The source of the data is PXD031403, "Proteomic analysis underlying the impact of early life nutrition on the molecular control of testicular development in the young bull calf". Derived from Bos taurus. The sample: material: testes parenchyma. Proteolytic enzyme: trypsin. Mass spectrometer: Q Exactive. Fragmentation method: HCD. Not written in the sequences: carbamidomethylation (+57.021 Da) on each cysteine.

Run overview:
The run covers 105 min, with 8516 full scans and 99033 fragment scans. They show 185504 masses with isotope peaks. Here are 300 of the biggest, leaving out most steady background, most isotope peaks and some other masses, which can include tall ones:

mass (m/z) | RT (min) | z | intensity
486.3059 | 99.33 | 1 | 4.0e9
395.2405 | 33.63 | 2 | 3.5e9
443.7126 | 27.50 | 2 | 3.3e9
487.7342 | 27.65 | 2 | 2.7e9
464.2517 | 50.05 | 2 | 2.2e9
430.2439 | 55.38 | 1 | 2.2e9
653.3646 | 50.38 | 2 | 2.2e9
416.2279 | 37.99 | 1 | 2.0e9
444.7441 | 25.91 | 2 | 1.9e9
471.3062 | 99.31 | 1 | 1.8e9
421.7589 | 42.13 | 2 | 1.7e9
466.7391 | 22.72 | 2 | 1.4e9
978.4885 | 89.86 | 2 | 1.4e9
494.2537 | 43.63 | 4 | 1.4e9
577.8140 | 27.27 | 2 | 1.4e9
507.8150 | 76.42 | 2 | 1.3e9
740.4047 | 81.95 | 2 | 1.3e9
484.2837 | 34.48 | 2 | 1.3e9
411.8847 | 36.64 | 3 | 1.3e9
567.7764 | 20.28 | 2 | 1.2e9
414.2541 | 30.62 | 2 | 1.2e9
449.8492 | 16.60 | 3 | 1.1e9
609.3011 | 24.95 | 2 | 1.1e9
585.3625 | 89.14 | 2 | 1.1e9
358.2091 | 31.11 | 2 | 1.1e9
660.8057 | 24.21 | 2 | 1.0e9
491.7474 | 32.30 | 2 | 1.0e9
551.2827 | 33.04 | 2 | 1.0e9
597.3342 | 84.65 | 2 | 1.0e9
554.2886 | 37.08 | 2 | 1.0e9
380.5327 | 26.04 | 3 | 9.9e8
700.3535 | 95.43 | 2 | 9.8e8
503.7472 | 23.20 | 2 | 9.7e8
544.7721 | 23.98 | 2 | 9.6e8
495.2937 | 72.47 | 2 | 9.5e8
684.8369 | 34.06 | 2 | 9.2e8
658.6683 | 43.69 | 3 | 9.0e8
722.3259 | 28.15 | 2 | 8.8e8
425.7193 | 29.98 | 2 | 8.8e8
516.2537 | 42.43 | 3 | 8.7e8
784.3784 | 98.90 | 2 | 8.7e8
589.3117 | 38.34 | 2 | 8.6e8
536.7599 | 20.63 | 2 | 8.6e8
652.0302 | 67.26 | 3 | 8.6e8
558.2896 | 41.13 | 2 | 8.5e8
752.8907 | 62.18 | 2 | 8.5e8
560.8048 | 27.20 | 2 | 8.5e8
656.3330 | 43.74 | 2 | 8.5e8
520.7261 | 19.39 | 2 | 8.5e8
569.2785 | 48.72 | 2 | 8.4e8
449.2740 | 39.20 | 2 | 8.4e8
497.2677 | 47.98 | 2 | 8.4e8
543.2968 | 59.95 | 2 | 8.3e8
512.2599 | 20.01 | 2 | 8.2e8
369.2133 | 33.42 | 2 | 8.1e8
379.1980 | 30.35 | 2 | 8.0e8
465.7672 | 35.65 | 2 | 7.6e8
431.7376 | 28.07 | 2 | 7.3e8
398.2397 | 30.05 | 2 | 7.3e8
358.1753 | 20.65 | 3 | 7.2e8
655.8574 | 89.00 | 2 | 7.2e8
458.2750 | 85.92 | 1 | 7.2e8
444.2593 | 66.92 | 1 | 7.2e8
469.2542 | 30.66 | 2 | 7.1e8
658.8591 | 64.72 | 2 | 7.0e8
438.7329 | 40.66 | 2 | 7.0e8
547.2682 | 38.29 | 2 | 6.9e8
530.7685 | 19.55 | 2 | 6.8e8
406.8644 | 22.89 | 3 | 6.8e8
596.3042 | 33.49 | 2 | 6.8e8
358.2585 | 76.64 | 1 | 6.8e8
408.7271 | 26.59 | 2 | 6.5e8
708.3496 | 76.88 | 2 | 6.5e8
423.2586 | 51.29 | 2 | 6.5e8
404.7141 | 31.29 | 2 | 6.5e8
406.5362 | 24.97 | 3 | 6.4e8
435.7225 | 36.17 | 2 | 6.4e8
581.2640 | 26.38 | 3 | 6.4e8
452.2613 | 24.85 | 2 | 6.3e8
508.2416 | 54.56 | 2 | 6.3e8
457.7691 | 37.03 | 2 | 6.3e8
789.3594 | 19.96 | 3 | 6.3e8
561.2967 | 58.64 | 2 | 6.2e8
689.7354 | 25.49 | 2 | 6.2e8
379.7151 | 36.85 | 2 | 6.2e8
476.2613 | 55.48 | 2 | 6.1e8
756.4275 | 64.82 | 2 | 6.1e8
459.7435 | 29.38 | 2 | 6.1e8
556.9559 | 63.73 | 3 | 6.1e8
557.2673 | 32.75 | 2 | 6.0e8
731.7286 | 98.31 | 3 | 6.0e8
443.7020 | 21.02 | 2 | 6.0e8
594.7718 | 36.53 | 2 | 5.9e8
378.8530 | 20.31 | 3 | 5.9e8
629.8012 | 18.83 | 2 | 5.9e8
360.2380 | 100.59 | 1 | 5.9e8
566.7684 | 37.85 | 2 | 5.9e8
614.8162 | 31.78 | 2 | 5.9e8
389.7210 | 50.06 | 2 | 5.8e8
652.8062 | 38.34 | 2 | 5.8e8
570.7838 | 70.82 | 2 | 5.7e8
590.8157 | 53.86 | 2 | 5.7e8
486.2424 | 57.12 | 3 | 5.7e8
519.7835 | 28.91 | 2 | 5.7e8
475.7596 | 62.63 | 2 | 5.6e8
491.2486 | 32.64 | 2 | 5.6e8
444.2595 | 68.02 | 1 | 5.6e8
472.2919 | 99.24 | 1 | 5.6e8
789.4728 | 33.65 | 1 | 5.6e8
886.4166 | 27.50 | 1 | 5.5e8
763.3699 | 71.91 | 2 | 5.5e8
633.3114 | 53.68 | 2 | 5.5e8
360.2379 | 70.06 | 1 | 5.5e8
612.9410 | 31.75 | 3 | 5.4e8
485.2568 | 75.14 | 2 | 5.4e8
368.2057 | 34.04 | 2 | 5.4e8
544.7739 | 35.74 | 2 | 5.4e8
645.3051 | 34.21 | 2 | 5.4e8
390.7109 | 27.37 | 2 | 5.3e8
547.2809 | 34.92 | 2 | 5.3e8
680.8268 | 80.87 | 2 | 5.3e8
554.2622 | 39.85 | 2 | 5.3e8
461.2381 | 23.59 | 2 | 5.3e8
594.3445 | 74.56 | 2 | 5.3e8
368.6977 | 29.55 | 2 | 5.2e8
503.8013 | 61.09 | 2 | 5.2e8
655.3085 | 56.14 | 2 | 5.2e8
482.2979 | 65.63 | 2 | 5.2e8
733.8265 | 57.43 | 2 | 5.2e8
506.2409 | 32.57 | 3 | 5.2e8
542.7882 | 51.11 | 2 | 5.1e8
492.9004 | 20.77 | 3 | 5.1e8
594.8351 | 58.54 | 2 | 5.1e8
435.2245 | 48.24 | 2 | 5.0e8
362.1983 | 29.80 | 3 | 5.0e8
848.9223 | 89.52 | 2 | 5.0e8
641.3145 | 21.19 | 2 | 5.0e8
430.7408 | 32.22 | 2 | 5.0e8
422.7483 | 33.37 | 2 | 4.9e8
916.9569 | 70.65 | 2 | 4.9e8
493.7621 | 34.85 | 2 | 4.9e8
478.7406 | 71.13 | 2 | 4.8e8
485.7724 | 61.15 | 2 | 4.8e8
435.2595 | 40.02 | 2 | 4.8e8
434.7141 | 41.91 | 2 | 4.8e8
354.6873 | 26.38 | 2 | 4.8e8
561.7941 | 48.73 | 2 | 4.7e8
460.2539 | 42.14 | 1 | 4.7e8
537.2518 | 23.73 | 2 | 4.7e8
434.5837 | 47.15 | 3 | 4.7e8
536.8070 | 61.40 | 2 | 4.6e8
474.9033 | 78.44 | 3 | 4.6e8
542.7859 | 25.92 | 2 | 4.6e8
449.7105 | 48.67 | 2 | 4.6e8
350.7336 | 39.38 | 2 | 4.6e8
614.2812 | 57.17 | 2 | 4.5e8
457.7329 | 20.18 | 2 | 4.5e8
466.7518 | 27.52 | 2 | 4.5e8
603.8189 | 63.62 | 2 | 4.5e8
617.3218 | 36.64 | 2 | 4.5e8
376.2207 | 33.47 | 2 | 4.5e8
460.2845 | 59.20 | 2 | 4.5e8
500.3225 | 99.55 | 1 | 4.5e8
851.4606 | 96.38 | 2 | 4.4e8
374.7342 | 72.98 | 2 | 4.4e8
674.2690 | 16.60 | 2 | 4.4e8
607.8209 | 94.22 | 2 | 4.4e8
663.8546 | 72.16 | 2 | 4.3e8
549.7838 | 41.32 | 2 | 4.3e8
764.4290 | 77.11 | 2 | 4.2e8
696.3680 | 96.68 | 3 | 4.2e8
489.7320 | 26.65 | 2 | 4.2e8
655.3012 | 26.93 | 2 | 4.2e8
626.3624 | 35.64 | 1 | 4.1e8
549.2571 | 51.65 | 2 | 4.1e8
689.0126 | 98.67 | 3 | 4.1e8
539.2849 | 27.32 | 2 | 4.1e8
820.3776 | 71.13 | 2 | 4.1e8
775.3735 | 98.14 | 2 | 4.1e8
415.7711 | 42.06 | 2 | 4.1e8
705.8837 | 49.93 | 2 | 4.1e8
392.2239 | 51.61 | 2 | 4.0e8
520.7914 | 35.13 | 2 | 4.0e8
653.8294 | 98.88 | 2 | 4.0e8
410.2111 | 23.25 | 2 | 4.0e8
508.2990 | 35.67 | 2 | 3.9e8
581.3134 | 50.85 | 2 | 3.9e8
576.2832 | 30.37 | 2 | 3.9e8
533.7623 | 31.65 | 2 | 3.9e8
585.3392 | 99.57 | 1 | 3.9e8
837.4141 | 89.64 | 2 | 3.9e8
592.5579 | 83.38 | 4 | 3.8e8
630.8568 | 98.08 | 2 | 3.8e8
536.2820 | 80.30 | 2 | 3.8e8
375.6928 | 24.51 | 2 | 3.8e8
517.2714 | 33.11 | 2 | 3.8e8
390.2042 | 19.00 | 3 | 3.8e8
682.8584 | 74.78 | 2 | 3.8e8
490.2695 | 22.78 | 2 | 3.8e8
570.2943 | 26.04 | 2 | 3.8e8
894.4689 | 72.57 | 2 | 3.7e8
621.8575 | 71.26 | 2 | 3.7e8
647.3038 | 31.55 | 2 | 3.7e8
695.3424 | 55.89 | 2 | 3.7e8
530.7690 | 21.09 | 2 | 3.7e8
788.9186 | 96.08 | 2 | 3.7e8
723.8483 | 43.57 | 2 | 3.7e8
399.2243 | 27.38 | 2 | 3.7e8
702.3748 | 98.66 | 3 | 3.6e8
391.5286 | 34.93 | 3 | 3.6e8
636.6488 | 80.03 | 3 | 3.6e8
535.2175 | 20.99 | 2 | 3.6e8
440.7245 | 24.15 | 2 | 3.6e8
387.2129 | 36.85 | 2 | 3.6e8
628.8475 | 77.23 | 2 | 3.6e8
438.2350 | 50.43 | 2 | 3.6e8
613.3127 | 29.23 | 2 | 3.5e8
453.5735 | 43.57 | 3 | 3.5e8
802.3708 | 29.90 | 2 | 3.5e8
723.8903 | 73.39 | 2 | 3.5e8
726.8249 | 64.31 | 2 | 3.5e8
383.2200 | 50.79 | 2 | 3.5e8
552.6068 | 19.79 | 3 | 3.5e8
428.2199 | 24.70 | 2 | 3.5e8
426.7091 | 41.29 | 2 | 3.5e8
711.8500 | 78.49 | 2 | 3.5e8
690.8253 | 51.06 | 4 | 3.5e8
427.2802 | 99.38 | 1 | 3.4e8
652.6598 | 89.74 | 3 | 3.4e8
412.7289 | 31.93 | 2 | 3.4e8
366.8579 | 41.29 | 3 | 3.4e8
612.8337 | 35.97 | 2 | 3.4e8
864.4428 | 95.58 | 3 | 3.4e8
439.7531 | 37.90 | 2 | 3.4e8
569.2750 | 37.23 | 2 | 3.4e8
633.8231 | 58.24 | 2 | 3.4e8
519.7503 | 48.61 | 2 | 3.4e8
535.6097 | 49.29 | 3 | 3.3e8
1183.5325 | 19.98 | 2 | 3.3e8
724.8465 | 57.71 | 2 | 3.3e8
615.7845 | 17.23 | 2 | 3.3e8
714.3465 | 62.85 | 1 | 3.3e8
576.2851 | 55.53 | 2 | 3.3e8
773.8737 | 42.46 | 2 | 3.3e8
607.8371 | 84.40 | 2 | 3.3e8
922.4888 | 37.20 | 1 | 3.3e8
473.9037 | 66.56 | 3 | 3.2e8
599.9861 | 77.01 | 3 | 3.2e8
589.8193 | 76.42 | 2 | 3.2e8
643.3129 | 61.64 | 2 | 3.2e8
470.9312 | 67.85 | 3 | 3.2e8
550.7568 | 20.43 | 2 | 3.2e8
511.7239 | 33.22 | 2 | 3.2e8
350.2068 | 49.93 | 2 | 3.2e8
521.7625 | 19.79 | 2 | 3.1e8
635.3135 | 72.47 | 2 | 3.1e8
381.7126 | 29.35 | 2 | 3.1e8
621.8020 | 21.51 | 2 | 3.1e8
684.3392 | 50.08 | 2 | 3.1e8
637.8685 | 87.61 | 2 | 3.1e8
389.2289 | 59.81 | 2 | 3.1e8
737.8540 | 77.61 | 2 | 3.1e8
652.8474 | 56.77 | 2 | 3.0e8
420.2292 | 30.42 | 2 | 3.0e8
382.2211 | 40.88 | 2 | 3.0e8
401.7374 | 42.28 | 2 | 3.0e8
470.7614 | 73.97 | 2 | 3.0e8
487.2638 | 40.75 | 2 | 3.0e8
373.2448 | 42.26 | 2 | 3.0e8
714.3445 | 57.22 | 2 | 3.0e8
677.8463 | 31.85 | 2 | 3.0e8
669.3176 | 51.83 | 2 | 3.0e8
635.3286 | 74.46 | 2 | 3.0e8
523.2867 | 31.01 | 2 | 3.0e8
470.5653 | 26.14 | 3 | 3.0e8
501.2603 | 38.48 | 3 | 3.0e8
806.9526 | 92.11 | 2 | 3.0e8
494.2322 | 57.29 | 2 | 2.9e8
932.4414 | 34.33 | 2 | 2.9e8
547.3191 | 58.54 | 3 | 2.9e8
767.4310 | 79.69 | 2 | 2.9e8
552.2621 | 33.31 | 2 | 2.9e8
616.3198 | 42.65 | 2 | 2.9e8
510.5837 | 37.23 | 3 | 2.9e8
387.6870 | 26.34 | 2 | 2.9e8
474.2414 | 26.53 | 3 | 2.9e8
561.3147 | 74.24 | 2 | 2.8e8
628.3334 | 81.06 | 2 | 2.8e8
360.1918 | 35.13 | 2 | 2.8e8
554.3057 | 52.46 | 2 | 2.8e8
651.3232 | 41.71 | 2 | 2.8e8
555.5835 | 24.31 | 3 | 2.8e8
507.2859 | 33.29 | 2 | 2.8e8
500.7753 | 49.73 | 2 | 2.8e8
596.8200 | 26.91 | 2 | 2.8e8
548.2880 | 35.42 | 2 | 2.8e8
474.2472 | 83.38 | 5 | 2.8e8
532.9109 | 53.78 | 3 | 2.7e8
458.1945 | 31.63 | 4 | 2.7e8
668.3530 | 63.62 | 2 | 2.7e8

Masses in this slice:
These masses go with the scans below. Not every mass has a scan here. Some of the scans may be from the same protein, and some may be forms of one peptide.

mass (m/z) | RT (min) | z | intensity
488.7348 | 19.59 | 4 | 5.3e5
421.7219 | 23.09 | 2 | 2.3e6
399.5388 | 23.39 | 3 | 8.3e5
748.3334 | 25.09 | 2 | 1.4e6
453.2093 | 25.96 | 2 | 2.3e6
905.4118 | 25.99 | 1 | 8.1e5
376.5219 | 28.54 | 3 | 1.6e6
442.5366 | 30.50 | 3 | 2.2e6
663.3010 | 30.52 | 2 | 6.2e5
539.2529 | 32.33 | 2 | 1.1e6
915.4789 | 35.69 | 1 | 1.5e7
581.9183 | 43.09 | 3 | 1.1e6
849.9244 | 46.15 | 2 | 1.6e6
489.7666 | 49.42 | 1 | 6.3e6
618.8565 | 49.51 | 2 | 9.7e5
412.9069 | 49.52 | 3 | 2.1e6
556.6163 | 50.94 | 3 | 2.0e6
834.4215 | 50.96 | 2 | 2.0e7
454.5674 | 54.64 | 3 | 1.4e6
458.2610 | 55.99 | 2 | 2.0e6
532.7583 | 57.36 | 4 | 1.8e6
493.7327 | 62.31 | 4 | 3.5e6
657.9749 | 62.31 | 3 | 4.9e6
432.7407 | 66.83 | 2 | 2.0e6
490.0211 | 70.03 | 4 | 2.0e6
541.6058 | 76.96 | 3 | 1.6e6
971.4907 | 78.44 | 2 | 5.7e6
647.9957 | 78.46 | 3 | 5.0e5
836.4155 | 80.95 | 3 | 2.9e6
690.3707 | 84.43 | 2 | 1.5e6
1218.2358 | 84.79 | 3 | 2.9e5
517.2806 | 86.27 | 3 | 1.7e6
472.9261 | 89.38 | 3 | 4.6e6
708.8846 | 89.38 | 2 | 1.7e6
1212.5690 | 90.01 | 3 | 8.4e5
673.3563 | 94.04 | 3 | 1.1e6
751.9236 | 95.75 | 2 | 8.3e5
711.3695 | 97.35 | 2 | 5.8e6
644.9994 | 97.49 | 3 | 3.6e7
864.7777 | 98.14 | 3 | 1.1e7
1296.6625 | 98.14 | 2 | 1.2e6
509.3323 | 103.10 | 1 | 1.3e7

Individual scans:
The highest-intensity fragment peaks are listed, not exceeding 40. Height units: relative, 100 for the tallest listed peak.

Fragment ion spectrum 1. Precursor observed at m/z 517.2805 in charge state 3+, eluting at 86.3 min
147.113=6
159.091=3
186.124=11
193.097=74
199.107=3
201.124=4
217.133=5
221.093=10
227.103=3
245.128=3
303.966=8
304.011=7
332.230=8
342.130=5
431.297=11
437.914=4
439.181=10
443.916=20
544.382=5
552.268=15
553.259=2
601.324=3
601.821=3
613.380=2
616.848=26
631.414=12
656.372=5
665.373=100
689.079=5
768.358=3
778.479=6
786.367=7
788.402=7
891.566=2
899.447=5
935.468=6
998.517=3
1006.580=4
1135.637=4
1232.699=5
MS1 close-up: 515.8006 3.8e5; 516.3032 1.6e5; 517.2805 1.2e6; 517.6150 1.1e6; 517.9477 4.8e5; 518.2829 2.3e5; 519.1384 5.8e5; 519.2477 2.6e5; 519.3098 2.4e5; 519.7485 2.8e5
Peptide matches: {"GYPPEDIFSLVGKK": "secure"}
Fragment ions: y1 = 147.113; internal-GK = 186.124; a2 = 193.097; internal-PE-CO = 199.107; internal-SL = 201.124; b2 = 221.093; internal-PE = 227.103; y3 = 332.230; internal-PED = 342.130; y4 = 431.297; internal-PPED = 439.181; y12³⁺ = 443.916; y5 = 544.382; internal-PPEDI = 552.268; y11²⁺ = 616.848; y6 = 631.414; y12-H2O²⁺ = 656.372; y12²⁺ = 665.373; y7 = 778.479; y8 = 891.566; y10 = 1135.637; y11 = 1232.699

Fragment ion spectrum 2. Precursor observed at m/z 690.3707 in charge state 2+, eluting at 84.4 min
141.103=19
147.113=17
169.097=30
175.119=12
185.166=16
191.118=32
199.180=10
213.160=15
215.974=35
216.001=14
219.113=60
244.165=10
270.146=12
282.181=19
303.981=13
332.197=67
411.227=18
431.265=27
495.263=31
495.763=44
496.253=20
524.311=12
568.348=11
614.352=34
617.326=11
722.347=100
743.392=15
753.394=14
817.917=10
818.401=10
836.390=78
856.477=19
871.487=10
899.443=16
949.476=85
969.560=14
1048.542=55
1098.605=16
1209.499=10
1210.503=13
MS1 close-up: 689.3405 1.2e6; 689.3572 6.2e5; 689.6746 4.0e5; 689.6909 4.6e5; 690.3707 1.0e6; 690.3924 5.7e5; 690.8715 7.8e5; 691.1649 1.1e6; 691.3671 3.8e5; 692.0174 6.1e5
Peptide matches: {"AFIVLNPEFSSR": "secure"}
Fragment ions: y1 = 175.119; internal-IV-CO = 185.166; a2 = 191.118; internal-IV = 213.160; b2 = 219.113; b3 = 332.197; b4 = 431.265; y4 = 496.253; y6 = 722.347; y7 = 836.390; y8 = 949.476; y9 = 1048.542

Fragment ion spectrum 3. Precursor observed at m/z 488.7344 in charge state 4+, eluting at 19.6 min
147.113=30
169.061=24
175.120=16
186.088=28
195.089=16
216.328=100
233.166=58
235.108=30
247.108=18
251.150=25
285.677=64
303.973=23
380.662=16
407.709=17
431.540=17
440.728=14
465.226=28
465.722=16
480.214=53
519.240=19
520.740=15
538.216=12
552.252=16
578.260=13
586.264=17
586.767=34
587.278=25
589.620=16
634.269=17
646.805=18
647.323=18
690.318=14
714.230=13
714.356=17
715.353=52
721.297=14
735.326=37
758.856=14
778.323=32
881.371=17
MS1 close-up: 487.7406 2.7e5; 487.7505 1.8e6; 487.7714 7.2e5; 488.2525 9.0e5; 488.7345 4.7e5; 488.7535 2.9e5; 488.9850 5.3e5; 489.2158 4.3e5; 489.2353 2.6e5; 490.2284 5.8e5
Peptide matches: {"GQLHHSPGEETKLEM(ox)DK": "secure"}
Fragment ions: y1 = 147.113; b2-NH3 = 169.061; b2 = 186.088; b8²⁺ = 407.709; y11³⁺ = 431.540; y7²⁺ = 440.728; y4 = 538.216; b11-H2O²⁺ = 578.260; b11²⁺ = 587.278; y15³⁺ = 589.620; y5-NH3 = 634.269; y11²⁺ = 646.805; y12²⁺ = 690.318; y13²⁺ = 758.856

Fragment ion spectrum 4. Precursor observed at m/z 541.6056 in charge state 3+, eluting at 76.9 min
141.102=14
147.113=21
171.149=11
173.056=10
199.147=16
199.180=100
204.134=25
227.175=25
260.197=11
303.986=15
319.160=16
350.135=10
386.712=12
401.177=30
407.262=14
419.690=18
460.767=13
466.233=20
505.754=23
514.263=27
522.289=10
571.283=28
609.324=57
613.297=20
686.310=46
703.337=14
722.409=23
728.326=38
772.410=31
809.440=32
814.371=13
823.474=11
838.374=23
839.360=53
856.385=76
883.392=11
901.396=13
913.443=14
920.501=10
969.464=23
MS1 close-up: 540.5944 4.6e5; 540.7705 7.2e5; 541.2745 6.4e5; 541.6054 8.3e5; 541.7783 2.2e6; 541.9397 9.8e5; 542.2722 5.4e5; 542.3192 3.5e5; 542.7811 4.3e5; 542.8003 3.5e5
Peptide matches: {"RDELGDQSLSDFLK": "secure"}
Fragment ions: y1 = 147.113; y3²⁺ = 204.134; y2 = 260.197; internal-SDF = 350.135; b3 = 401.177; y3 = 407.262; b4 = 514.263; y4 = 522.289; b5 = 571.283; y5 = 609.324; b6 = 686.310; y6 = 722.409; y7 = 809.440; b7 = 814.371; b8-H2O = 883.392; b8 = 901.396

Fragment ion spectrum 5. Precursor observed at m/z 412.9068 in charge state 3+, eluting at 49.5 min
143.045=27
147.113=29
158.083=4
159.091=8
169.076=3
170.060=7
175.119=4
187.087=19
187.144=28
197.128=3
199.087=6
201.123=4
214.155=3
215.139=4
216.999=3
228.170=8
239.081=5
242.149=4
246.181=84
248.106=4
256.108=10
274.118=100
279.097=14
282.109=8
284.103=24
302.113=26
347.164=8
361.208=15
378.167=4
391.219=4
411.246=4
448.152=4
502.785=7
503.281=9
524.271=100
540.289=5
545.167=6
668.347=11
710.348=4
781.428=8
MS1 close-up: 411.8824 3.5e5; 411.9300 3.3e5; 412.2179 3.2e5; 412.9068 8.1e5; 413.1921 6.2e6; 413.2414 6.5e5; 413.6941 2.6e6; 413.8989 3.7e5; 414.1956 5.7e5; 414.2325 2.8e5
Peptide matches: {"TLQLIQEHVR": "probable"}
Fragment ions: y1 = 175.119; a2 = 187.144; b2-H2O = 197.128; b2 = 215.139; y6²⁺ = 391.219; y3 = 411.246; y8-H2O²⁺ = 502.785; y8-NH3²⁺ = 503.281; y4 = 540.289; y5 = 668.347; y6 = 781.428

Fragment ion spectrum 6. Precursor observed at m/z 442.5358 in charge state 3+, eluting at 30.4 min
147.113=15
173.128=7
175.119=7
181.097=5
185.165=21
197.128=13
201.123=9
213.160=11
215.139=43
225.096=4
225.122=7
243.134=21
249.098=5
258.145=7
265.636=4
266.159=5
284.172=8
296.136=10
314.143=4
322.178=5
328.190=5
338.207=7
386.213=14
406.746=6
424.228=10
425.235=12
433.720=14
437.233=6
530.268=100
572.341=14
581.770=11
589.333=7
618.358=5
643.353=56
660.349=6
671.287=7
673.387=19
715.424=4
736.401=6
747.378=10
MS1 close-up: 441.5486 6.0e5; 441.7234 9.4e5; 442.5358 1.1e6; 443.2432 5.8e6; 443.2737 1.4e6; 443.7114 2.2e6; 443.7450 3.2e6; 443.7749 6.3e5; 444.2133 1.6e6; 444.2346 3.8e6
Peptide matches: {"YCEHFSNLQK": "probable"}
Fragment ions: y1 = 147.113; y2-NH3 = 258.145; y7²⁺ = 437.233; y9²⁺ = 581.770; y5 = 589.333; y6 = 736.401

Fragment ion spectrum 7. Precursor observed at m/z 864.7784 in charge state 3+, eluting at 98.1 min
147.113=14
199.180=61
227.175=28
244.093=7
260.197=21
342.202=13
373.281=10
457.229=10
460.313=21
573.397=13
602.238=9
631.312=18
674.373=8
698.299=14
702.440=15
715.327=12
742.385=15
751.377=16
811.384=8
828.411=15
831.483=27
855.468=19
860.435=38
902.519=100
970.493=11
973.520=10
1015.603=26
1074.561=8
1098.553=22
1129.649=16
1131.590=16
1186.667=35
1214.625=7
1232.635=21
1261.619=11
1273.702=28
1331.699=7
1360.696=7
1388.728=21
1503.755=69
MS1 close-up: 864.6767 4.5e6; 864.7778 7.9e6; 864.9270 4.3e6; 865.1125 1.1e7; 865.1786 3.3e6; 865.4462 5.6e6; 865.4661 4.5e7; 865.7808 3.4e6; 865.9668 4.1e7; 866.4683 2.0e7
Peptide matches: {"RAEISNAIDQYVTGTIGEGEDLIK": "secure"}
Fragment ions: y1 = 147.113; internal-GEG = 244.093; y2 = 260.197; y3 = 373.281; b11²⁺ = 631.312; y6 = 674.373; b7 = 742.385; b8 = 855.468; y8 = 860.435; b9 = 970.493; y9 = 973.520; y10 = 1074.561; b10 = 1098.553; y11 = 1131.590; y12-H2O = 1214.625; y12 = 1232.635; b11 = 1261.619; y13 = 1331.699; b12 = 1360.696
Probably mixed in: LLDDSGNIAEELSILK (2+), giving b2 = 227.175; b3 = 342.202; b4 = 457.229; y4 = 460.313; y5 = 573.397; y6 = 702.440; b7 = 715.327; b8 = 828.411; y7 = 831.483; y8 = 902.519; y9 = 1015.603; y10 = 1129.649; y11 = 1186.667; y12 = 1273.702; y13 = 1388.728; y14 = 1503.755

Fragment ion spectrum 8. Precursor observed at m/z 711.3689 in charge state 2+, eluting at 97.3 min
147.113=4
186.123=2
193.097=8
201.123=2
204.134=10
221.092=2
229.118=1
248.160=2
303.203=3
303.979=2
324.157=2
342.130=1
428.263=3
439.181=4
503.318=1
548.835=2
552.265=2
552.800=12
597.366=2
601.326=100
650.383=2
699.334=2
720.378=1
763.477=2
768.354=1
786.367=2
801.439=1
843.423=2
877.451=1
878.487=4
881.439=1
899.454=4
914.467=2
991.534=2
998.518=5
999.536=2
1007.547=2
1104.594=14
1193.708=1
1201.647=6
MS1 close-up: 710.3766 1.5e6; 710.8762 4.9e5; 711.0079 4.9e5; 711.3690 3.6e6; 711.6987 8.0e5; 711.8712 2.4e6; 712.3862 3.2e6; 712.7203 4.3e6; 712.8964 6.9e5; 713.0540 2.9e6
Against scan 1, this peptide measures about 128.10 Da lighter. Recurring here: scan 1's b2 and y1. Moved by the same mass: scan 1's y3 to 204.134 (y2 here), y4 to 303.203 (y3 here), y6 to 503.318 (y5 here), y7 to 650.383 (y6 here), y8 to 763.477 (y7 here).
Peptide matches: {"GYPPEDIFSLVGK": "secure"}
Fragment ions: y1 = 147.113; y2-H2O = 186.123; a2 = 193.097; internal-SL = 201.123; y2 = 204.134; b2 = 221.092; internal-DI = 229.118; y3 = 303.203; internal-PPE = 324.157; internal-PED = 342.130; internal-PPED = 439.181; y5 = 503.318; internal-PPEDI = 552.265; y10²⁺ = 552.800; y11²⁺ = 601.326; y6 = 650.383; internal-PPEDIF = 699.334; y7 = 763.477; y9 = 1007.547; y10 = 1104.594; y11 = 1201.647

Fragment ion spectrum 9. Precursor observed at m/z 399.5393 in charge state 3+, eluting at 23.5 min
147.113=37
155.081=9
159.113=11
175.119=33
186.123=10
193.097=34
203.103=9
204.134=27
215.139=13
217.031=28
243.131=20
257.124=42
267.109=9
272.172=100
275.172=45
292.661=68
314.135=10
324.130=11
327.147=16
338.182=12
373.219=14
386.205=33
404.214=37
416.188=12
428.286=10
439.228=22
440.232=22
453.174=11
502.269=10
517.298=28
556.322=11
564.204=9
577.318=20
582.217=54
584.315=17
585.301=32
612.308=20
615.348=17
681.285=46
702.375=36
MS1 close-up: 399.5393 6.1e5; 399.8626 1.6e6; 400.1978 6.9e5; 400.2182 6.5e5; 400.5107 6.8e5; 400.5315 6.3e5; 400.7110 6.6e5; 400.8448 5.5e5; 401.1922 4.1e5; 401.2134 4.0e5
Peptide matches: {"GDRSPVPTDPR": "secure"}
Fragment ions: y1 = 175.119; b5²⁺ = 257.124; y2 = 272.172; internal-PTD = 314.135; b4 = 416.188; a6 = 584.315; y5 = 585.301; b6 = 612.308

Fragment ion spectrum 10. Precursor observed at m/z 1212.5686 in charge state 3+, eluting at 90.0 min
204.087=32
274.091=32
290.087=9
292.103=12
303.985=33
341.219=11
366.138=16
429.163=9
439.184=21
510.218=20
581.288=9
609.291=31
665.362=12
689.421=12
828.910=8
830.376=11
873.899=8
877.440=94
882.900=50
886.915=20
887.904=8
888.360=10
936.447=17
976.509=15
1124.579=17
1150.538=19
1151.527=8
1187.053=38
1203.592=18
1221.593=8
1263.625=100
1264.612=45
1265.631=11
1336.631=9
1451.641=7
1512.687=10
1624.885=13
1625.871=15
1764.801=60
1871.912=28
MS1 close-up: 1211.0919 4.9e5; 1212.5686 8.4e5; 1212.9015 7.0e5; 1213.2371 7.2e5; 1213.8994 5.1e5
Peptide matches: {"GTNVMVTHYFLPPEDAVPTDDDSGTVPDYNQLK": "probable"}
Fragment ions: internal-PTDD = 429.163; internal-PPED = 439.184; internal-PPEDA = 510.218; internal-PPEDAV = 609.291; y5 = 665.362; y16-H2O²⁺ = 873.899; y7 = 877.440; y16²⁺ = 882.900; b16²⁺ = 886.915; b17²⁺ = 936.447; y8 = 976.509; b10 = 1150.538; y22²⁺ = 1187.053; y11-H2O = 1203.592; y11 = 1221.593; b11 = 1263.625; y12 = 1336.631; y13 = 1451.641; y16 = 1764.801; b17 = 1871.912

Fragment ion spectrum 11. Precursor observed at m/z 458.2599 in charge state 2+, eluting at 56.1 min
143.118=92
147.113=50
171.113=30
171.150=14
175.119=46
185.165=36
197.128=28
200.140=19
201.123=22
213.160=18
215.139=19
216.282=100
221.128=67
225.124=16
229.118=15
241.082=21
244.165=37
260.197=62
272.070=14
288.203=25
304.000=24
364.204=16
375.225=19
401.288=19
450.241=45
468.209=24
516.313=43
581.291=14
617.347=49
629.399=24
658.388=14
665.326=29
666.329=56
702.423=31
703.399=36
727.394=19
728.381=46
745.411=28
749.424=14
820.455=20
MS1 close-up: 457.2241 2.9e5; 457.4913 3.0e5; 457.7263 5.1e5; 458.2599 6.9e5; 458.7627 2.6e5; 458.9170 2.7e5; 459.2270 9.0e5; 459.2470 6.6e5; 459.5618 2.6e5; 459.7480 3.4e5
Peptide matches: {"GLQLEDLK": "secure"}
Fragment ions: a2 = 143.118; y1 = 147.113; b2 = 171.113; y2 = 260.197; y6-H2O²⁺ = 364.204; y3 = 375.225; y5 = 617.347; y6-H2O = 727.394; y6-NH3 = 728.381; y6 = 745.411

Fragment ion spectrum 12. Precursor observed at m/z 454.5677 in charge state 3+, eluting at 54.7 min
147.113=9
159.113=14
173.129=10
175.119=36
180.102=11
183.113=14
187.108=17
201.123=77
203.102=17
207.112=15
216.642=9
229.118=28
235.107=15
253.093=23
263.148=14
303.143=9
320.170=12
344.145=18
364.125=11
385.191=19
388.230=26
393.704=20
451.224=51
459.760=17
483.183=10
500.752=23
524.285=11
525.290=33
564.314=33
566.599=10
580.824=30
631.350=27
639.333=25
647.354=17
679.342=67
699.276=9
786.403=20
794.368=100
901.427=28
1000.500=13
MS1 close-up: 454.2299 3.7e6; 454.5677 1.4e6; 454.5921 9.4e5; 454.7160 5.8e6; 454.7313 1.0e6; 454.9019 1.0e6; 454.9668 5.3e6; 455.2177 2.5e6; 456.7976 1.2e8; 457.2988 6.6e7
Peptide matches: {"DIAYQLM(ox)HNIK": "uncertain"}
Fragment ions: y1 = 147.113; a2 = 201.123; b2 = 229.118
Probably mixed in: TEDHFSVVDFNHNVR (4+), giving y1 = 175.119; y3 = 388.230; b4 = 483.183; y4 = 525.290; y5 = 639.333; y6 = 786.403; y7 = 901.427; y8 = 1000.500

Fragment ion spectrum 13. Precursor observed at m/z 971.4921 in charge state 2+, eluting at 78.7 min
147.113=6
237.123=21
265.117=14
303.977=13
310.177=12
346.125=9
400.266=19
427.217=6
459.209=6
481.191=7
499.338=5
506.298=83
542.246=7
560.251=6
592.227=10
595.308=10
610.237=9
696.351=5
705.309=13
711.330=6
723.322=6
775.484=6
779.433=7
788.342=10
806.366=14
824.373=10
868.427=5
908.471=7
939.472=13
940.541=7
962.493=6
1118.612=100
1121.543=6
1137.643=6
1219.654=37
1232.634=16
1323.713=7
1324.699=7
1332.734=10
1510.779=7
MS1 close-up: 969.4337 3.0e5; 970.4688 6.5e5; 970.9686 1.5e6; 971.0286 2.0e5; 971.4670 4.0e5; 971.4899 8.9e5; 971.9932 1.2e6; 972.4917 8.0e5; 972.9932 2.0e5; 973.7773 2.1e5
Peptide matches: {"TYTDELTPIESSVPVYK": "secure"}
Fragment ions: y1 = 147.113; a2 = 237.123; b2 = 265.117; y2 = 310.177; internal-TDE = 346.125; internal-PIES = 427.217; internal-TDEL = 459.209; b4 = 481.191; y4 = 506.298; b5-H2O = 592.227; b5 = 610.237; b6-H2O = 705.309; b6 = 723.322; y7 = 779.433; b7-H2O = 806.366; b7 = 824.373; y8 = 908.471; precursor-H2O²⁺ = 962.493; y10 = 1118.612; y11 = 1219.654; y12 = 1332.734

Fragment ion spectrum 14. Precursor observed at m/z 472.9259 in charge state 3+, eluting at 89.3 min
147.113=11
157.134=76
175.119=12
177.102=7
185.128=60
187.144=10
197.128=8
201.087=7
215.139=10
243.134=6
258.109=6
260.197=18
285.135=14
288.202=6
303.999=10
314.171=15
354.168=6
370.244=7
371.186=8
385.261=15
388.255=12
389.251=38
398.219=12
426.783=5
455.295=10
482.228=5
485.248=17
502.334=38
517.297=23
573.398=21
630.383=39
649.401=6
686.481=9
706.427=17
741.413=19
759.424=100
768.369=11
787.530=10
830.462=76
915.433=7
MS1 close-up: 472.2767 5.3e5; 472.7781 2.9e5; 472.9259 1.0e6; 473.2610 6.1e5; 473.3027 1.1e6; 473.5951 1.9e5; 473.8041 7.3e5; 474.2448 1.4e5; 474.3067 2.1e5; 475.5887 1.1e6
Peptide matches: {"FHISPEGFLTIR": "secure"}
Fragment ions: y1 = 175.119; b2 = 285.135; y2 = 288.202; y3 = 389.251; b3 = 398.219; b4 = 485.248; y4 = 502.334; y5 = 649.401; y6 = 706.427; b7 = 768.369; b8 = 915.433

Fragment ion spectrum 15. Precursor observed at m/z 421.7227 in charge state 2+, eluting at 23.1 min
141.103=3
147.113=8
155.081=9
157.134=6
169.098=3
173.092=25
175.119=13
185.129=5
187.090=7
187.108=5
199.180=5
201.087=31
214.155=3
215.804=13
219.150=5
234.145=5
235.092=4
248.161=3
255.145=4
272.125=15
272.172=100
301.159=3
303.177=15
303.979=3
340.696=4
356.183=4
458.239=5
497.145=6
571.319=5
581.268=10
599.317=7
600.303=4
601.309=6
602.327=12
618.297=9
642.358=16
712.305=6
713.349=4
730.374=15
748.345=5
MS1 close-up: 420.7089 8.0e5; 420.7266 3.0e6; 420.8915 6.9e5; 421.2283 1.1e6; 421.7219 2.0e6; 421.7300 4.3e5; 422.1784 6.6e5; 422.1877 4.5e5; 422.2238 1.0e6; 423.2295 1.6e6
Peptide matches: {"AEALADPR": "secure"}
Fragment ions: internal-AL-CO = 157.134; a2 = 173.092; y1 = 175.119; internal-AL = 185.129; b2 = 201.087; y2-NH3 = 255.145; b3 = 272.125; y2 = 272.172; y4 = 458.239; y5 = 571.319; y6 = 642.358

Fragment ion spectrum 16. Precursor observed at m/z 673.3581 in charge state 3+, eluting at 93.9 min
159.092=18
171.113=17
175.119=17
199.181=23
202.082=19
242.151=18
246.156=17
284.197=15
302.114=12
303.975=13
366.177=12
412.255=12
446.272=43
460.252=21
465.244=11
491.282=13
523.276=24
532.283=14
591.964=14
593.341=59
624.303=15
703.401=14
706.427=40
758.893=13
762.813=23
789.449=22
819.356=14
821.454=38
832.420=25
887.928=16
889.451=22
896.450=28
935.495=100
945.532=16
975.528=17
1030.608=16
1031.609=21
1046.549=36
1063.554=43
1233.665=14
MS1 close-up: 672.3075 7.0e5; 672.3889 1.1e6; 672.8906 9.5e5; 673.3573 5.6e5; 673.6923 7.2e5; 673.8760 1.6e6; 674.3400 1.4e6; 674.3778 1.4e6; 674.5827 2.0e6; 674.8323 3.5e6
Peptide matches: {"LIQFLEEEGRTLEDVAR": "probable"}
Fragment ions: y1 = 175.119; a2 = 199.181; y2 = 246.156; y4 = 460.252; y13²⁺ = 758.893; y14²⁺ = 832.420; y15-NH3²⁺ = 887.928; y15²⁺ = 896.450
Probably mixed in: LGLQNDLFSLAR (2+), giving b2 = 171.113; b3 = 284.197; b4 = 412.255; y4 = 446.272; y5 = 593.341; y6 = 706.427; y7 = 821.454; y8 = 935.495; y9 = 1063.554; y11 = 1233.665

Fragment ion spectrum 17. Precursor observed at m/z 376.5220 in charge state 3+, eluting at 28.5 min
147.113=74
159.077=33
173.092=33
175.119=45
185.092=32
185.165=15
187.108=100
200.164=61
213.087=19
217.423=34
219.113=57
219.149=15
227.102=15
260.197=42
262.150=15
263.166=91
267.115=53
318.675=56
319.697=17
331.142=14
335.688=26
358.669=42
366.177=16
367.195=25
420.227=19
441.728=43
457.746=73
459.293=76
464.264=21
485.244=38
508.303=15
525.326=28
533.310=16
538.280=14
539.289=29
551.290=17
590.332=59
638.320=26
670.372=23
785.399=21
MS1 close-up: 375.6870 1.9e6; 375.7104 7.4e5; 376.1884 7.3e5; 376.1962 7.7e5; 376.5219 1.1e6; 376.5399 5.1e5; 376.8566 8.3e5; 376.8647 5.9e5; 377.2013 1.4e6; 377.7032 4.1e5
Peptide matches: {"SASPDHICIK": "secure"}
Fragment ions: y1 = 147.113; b2 = 159.077; y2 = 260.197; y5²⁺ = 335.688; internal-DHI = 366.177; y3 = 420.227; y7²⁺ = 441.728; y8²⁺ = 485.244; y4 = 533.310; y5 = 670.372; y6 = 785.399

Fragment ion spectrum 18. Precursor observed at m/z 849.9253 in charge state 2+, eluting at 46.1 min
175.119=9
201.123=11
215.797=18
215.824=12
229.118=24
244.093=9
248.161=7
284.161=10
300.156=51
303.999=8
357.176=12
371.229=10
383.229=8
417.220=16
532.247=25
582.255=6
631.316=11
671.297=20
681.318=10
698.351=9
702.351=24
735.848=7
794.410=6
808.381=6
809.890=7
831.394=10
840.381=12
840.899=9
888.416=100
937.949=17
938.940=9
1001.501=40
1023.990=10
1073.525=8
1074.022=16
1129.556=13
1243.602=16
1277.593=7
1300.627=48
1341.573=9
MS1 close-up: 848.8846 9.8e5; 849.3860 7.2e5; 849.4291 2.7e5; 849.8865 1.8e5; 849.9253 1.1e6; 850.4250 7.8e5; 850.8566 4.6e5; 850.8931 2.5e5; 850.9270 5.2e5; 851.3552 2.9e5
Peptide matches: {"VEAVGNQIGEAVDNQR": "secure"}
Fragment ions: y1 = 175.119; a2 = 201.123; b2 = 229.118; b3 = 300.156; internal-EAVG = 357.176; y3 = 417.220; y4 = 532.247; y5 = 631.316; b7-NH3 = 681.318; b7 = 698.351; y6 = 702.351; b8-NH3 = 794.410; y7 = 831.394; y8 = 888.416; y9 = 1001.501; y10 = 1129.556; y11 = 1243.602; y12 = 1300.627

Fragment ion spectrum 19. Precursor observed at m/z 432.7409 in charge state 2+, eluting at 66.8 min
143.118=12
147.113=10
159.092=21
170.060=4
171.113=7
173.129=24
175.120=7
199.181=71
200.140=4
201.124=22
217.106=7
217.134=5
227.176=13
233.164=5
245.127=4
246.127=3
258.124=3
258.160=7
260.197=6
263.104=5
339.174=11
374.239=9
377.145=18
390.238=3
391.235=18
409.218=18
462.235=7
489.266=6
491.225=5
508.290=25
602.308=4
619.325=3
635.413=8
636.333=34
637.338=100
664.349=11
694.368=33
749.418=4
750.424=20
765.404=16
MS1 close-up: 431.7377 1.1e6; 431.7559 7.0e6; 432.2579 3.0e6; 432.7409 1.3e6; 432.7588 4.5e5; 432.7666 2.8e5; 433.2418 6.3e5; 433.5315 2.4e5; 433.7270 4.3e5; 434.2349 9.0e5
Peptide matches: {"VAWVFSR": "secure"}
Fragment ions: a2 = 143.118; immonium W = 159.092; b2 = 171.113; y1 = 175.120; y2-NH3 = 245.127; y5-NH3²⁺ = 339.174; y3 = 409.218; y4 = 508.290; y5 = 694.368; y6 = 765.404

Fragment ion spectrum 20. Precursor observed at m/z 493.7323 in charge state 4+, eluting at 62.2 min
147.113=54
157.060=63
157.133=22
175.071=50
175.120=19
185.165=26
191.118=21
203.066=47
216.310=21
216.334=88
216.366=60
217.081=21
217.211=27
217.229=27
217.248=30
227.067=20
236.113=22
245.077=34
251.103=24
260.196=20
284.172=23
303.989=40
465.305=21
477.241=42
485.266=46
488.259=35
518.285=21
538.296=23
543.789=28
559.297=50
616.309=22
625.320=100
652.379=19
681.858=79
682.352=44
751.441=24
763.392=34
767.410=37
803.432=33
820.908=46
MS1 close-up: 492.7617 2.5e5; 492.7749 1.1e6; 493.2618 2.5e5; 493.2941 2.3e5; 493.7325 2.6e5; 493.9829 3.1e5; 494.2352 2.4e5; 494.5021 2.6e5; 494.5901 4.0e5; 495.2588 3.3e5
Peptide matches: {"SDEDYLYREELAGFHK": "secure"}
Fragment ions: y1 = 147.113; a2 = 175.071; b2 = 203.066; y2 = 284.172; y4 = 488.259; y9²⁺ = 543.789; y5 = 559.297; y10-H2O²⁺ = 616.309; y10²⁺ = 625.320; y11²⁺ = 681.858; y12²⁺ = 763.392; y13²⁺ = 820.908

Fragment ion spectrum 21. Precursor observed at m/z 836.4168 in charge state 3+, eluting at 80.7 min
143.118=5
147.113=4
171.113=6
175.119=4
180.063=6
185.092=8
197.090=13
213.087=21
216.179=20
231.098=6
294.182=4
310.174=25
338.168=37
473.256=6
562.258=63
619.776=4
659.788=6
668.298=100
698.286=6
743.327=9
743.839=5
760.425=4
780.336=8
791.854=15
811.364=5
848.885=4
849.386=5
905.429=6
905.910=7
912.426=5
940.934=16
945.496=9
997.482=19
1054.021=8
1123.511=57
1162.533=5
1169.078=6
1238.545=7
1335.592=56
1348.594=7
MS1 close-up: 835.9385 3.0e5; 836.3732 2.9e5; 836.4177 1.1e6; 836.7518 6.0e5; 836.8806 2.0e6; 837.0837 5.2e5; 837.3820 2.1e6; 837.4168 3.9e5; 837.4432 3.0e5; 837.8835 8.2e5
Peptide matches: {"VATELLALNPHWDGDTVYHEAR": "secure"}
Fragment ions: a2 = 143.118; b2 = 171.113; y1 = 175.119; y5²⁺ = 338.168; y12²⁺ = 743.327; y13²⁺ = 791.854; y14²⁺ = 848.885; y14²⁺ M+1 = 849.386; y15²⁺ = 905.429; y16²⁺ = 940.934; y17²⁺ = 997.482; y18²⁺ = 1054.021; y10 = 1162.533; y20²⁺ = 1169.078; y11 = 1348.594

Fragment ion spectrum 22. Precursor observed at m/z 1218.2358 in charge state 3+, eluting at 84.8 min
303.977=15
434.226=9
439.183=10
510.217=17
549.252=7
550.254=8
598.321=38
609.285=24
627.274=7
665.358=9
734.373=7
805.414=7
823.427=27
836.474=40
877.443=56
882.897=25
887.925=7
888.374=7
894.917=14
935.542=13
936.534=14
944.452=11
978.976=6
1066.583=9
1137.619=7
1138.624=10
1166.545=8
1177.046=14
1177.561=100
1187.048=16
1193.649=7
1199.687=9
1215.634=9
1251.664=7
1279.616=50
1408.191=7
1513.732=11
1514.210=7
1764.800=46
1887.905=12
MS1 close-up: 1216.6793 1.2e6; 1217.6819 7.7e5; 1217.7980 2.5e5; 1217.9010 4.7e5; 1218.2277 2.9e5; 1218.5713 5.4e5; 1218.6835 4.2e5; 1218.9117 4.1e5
Peptide matches: {"GTNVM(ox)VTHYFLPPEDAVPTDDDSGTVPDYNQLK picked at isotope +1": "uncertain"}
Fragment ions: internal-PPED = 439.183; internal-PPEDA = 510.217; internal-PPEDAV = 609.285; y5 = 665.358; y7 = 877.443; y16²⁺ = 882.897; b16²⁺ = 894.917; b17²⁺ = 944.452; b10 = 1166.545; y22²⁺ = 1187.048; b11 = 1279.616; y16 = 1764.800; b17 = 1887.905

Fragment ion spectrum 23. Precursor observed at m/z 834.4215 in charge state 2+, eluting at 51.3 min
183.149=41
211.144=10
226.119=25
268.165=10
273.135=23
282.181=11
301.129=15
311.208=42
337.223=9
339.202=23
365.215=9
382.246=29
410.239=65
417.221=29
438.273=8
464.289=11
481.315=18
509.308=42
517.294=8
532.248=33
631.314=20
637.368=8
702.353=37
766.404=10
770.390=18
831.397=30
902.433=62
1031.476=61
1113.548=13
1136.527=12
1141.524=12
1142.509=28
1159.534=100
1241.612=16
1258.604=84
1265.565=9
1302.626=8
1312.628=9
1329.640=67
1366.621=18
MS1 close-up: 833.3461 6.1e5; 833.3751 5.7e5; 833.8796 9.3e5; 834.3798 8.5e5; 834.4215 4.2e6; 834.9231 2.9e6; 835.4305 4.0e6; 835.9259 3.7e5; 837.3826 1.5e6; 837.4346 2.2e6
Peptide matches: {"AGPIAVQEAEAVDNQR": "secure"}
Fragment ions: internal-PI-CO = 183.149; internal-PI = 211.144; b3 = 226.119; internal-GPI = 268.165; internal-PIA = 282.181; a4 = 311.208; b4 = 339.202; a5 = 382.246; b5 = 410.239; y3 = 417.221; a6 = 481.315; b6 = 509.308; y4 = 532.248; y5 = 631.314; b7 = 637.368; y6 = 702.353; b8 = 766.404; y14²⁺ = 770.390; y7 = 831.397; y8 = 902.433; y9 = 1031.476; y10-H2O = 1141.524; y10-NH3 = 1142.509; y10 = 1159.534; y11 = 1258.604; y12 = 1329.640

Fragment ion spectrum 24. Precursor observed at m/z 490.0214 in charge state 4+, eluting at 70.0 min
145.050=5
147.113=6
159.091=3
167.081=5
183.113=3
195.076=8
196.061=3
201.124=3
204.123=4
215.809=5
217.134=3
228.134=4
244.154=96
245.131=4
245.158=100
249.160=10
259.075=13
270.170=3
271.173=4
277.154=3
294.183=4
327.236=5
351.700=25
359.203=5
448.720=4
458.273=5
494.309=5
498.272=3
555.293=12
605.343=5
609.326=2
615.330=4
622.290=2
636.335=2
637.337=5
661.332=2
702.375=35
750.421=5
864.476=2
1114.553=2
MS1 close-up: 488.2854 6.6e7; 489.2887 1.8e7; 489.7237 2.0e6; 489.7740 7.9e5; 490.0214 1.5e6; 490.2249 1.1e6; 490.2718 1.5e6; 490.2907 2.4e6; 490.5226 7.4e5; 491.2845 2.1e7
Peptide matches: {"LDEDFRPLALGHVPLHK": "probable"}
Fragment ions: y1 = 147.113; a2 = 201.124; y6³⁺ = 244.154; y4 = 494.309; y16³⁺ = 615.330

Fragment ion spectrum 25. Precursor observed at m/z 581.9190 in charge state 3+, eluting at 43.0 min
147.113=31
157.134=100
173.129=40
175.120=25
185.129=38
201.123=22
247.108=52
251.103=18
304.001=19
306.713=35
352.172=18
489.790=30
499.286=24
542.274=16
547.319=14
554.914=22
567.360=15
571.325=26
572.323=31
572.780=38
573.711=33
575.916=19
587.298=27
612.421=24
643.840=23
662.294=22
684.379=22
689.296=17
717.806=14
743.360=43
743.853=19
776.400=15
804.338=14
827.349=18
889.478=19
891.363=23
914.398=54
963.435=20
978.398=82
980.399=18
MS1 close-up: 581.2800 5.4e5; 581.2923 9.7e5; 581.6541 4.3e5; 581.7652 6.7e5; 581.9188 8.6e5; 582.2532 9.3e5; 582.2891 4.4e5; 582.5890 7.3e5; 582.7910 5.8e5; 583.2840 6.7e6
Peptide matches: {"QYELM(ox)VHTDMDM(ox)AK": "outside chance", "QYELM(ox)VHTDM(ox)DMAK": "outside chance", "QYELMVHTDM(ox)DM(ox)AK": "outside chance"}
The fragments leave the site open.
Fragment ions, taking the likeliest candidate: y1 = 147.113; y2-NH3 = 201.123; precursor-H2O³⁺ = 575.916; y11²⁺ = 662.294; y12-H2O²⁺ = 717.806
Probably mixed in: AISSDM(ox)YFGR (2+), giving y1 = 175.120; b2 = 185.129; y4 = 542.274; y6 = 804.338; y7 = 891.363; y8 = 978.398

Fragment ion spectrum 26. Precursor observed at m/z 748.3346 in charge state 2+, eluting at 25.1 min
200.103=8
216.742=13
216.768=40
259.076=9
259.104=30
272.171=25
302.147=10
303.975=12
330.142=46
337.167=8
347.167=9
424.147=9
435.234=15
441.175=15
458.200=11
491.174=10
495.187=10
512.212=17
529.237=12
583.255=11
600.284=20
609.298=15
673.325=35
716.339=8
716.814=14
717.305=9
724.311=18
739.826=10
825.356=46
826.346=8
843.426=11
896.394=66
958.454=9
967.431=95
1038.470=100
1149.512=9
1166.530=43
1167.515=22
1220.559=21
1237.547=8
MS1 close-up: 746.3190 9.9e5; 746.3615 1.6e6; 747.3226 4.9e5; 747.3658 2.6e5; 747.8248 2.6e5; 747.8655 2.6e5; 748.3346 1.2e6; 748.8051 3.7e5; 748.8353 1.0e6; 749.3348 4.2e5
Peptide matches: {"SGNAQAAATCEYPR": "secure"}
Fragment ions: internal-AQ = 200.103; b3 = 259.104; y2 = 272.171; a4 = 302.147; b4 = 330.142; y3 = 435.234; b5-NH3 = 441.175; b5 = 458.200; b6-NH3 = 512.212; b6 = 529.237; y5 = 724.311; precursor-NH3²⁺ = 739.826; y6 = 825.356; y7 = 896.394; y8 = 967.431; y9 = 1038.470; y10-NH3 = 1149.512; y10 = 1166.530

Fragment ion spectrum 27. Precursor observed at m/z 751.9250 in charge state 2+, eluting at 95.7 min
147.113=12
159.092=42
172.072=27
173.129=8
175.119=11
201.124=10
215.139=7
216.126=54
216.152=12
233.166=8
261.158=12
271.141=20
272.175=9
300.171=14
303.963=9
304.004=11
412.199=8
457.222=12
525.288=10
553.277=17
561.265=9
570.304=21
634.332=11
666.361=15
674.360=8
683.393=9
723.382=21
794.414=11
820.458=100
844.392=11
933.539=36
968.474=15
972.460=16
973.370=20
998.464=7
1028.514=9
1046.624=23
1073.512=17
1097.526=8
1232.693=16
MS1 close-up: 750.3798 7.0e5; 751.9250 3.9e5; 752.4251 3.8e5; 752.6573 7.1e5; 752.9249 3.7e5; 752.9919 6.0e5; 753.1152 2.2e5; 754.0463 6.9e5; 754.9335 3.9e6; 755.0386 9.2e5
Peptide matches: {"GNVWLIPAQTYLK": "secure"}
Fragment ions: y1 = 147.113; immonium W = 159.092; b2 = 172.072; b3 = 271.141; internal-WL-CO = 272.175; internal-WL = 300.171; b4 = 457.222; b5-NH3 = 553.277; internal-PAQTY = 561.265; b5 = 570.304; b6-NH3 = 666.361; b6 = 683.393; y7 = 820.458; y8 = 933.539; y9 = 1046.624; y10 = 1232.693

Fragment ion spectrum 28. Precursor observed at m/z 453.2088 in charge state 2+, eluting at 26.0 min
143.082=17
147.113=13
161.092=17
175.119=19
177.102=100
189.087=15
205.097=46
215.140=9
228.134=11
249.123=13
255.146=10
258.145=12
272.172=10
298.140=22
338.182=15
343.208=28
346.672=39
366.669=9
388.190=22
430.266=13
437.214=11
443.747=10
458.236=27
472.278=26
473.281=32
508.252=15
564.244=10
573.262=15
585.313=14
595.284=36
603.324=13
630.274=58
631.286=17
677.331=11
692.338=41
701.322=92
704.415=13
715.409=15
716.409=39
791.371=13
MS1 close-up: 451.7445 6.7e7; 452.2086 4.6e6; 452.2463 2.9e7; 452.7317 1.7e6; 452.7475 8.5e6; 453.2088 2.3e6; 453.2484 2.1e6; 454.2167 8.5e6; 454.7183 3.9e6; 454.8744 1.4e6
Peptide matches: {"FGDAENPR": "probable"}
Fragment ions: y1 = 175.119; a2 = 177.102; b2 = 205.097; y4-H2O²⁺ = 249.123; y2-NH3 = 255.146; y2 = 272.172; y6 = 701.322

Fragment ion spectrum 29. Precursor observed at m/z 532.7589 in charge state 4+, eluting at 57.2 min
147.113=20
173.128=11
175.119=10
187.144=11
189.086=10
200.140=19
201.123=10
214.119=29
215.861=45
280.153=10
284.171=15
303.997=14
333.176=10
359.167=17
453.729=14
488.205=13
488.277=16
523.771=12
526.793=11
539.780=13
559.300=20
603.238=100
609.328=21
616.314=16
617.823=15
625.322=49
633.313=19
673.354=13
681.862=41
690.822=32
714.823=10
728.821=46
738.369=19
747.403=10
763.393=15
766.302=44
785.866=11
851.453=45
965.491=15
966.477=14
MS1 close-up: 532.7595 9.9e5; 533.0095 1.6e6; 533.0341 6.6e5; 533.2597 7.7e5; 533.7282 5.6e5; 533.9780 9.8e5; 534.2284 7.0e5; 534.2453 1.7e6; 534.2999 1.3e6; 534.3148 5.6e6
Relative to scan 20, the neutral mass is about 156.11 Da heavier. The peaks in common include that scan's y1, y2, y5, y10²⁺, y11²⁺ and y12²⁺. Moved by the same mass: that scan's b2 to 359.167 (b3 here).
Peptide matches: {"RSDEDYLYREELAGFHK": "secure"}
Fragment ions: y1 = 147.113; y5²⁺ = 280.153; y2 = 284.171; b3 = 359.167; b4 = 488.205; y5 = 559.300; b5 = 603.238; y10-H2O²⁺ = 616.314; y10²⁺ = 625.322; y11-NH3²⁺ = 673.354; y11²⁺ = 681.862; b11²⁺ = 728.821; y12²⁺ = 763.393; b6 = 766.302

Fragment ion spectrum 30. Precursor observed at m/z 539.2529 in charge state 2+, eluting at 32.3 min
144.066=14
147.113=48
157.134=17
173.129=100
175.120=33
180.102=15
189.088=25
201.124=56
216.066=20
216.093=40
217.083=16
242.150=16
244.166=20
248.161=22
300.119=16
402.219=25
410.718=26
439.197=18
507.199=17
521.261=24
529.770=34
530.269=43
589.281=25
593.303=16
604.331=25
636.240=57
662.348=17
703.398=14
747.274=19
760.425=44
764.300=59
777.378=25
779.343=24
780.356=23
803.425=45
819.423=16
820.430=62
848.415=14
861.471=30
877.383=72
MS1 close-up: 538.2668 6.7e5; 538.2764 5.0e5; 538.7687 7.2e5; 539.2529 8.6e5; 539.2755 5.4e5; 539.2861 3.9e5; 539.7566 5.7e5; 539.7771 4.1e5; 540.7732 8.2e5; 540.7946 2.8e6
Peptide matches: {"SLLQECGDR": "secure"}
Fragment ions: a2 = 173.129; y1 = 175.120; b2 = 201.124; y7²⁺ = 439.197; y4 = 507.199; y5 = 636.240; y6-NH3 = 747.274; y6 = 764.300; y7 = 877.383

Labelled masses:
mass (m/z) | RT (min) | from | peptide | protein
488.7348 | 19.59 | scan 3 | GQLHHSPGEETKLEM(ox)DK | ALPL
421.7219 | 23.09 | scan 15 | AEALADPR | CCDC8
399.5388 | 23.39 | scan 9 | GDRSPVPTDPR | PXDN
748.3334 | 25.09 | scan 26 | SGNAQAAATCEYPR | PXDN
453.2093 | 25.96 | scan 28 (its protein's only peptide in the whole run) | FGDAENPR | ATP6AP1L (rests on one peptide)
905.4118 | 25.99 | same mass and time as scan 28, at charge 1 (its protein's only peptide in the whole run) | FGDAENPR | ATP6AP1L (rests on one peptide)
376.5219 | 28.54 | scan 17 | SASPDHICIK | ACSM1
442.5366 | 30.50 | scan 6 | YCEHFSNLQK | CUL7
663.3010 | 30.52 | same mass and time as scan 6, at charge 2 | YCEHFSNLQK | CUL7
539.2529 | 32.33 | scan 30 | SLLQECGDR | GIMAP7
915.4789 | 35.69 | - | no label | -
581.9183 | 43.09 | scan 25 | QYELM(ox)VHTDMDM(ox)AK (only a guess) | POR, if the peptide is right
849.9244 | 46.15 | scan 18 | VEAVGNQIGEAVDNQR | CCDC8
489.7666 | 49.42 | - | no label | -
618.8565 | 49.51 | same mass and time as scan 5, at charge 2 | TLQLIQEHVR | PXDN
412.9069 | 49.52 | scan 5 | TLQLIQEHVR | PXDN
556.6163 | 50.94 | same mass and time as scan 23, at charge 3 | AGPIAVQEAEAVDNQR | CCDC8
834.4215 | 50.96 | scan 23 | AGPIAVQEAEAVDNQR | CCDC8
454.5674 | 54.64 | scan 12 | DIAYQLM(ox)HNIK (uncertain) | ALPL, if the peptide is right
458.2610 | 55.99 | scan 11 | GLQLEDLK | IKBKG
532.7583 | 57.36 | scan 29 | RSDEDYLYREELAGFHK | POR
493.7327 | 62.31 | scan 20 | SDEDYLYREELAGFHK | POR
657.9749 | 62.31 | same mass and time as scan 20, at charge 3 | SDEDYLYREELAGFHK | POR
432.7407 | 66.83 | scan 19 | VAWVFSR | Lactoylglutathione lyase (A0A3Q1LS06)
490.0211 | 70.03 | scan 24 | LDEDFRPLALGHVPLHK | PXDN
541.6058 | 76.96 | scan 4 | RDELGDQSLSDFLK | GIMAP7
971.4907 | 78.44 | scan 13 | TYTDELTPIESSVPVYK | NDUFS3
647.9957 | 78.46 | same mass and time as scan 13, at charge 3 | TYTDELTPIESSVPVYK | NDUFS3
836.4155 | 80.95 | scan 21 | VATELLALNPHWDGDTVYHEAR | PXDN
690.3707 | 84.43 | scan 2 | AFIVLNPEFSSR | ACSM1
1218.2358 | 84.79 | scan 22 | GTNVM(ox)VTHYFLPPEDAVPTDDDSGTVPDYNQLK picked at isotope +1 (uncertain) | HCFC1, if the peptide is right
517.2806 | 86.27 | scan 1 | GYPPEDIFSLVGKK | NANS
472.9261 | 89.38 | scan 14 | FHISPEGFLTIR | PXDN
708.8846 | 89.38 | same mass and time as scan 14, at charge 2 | FHISPEGFLTIR | PXDN
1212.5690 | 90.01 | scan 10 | GTNVMVTHYFLPPEDAVPTDDDSGTVPDYNQLK | HCFC1
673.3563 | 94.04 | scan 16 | LIQFLEEEGRTLEDVAR | CCDC8
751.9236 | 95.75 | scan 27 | GNVWLIPAQTYLK | CUL7
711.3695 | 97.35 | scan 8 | GYPPEDIFSLVGK | NANS
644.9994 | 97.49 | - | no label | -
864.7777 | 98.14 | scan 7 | RAEISNAIDQYVTGTIGEGEDLIK | ATIC
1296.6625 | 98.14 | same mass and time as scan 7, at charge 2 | RAEISNAIDQYVTGTIGEGEDLIK | ATIC
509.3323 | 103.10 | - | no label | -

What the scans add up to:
- Scans 1 and 8: 2 peptides of N-acetylneuraminate-9-phosphate synthase (NANS, Q1RMX7). These scans cover residues 321-334 of its 359 residues.
- Scans 2 and 17: 2 peptides of Acyl-coenzyme A synthetase ACSM1, mitochondrial (ACSM1, Q9BEA2). These scans cover residues 205-214 and 513-524 of its 577 residues.
- Scans 4 and 30: 2 peptides of GTPase, IMAP family member 7 (GIMAP7, Q2KJJ4). These scans cover residues 134-147 and 155-163 of its 293 residues.
- Scans 5, 9, 14, 21, 24 and 26: 6 peptides of Lactoperoxidase (PXDN, A0A3Q1LMN6). These scans cover residues 210-223, 375-385, 568-579, 679-688, 995-1016 and 1081-1097 of its 1475 residues.
- Scans 6 and 27: 2 peptides of Cullin 7 (CUL7, E1BK00). These scans cover residues 1163-1172 and 1542-1554 of its 1701 residues.
- Scans 15, 16, 18 and 23: 4 peptides of Coiled-coil domain containing 8 (CCDC8, Q5BIM6). These scans cover residues 41-57, 323-354 and 379-386 of its 518 residues.
- Scans 20 and 29: 2 peptides of NADPH--cytochrome P450 reductase (POR, Q3SYT8). These scans cover residues 568-584 of its 678 residues. Scan 25 may belong here too.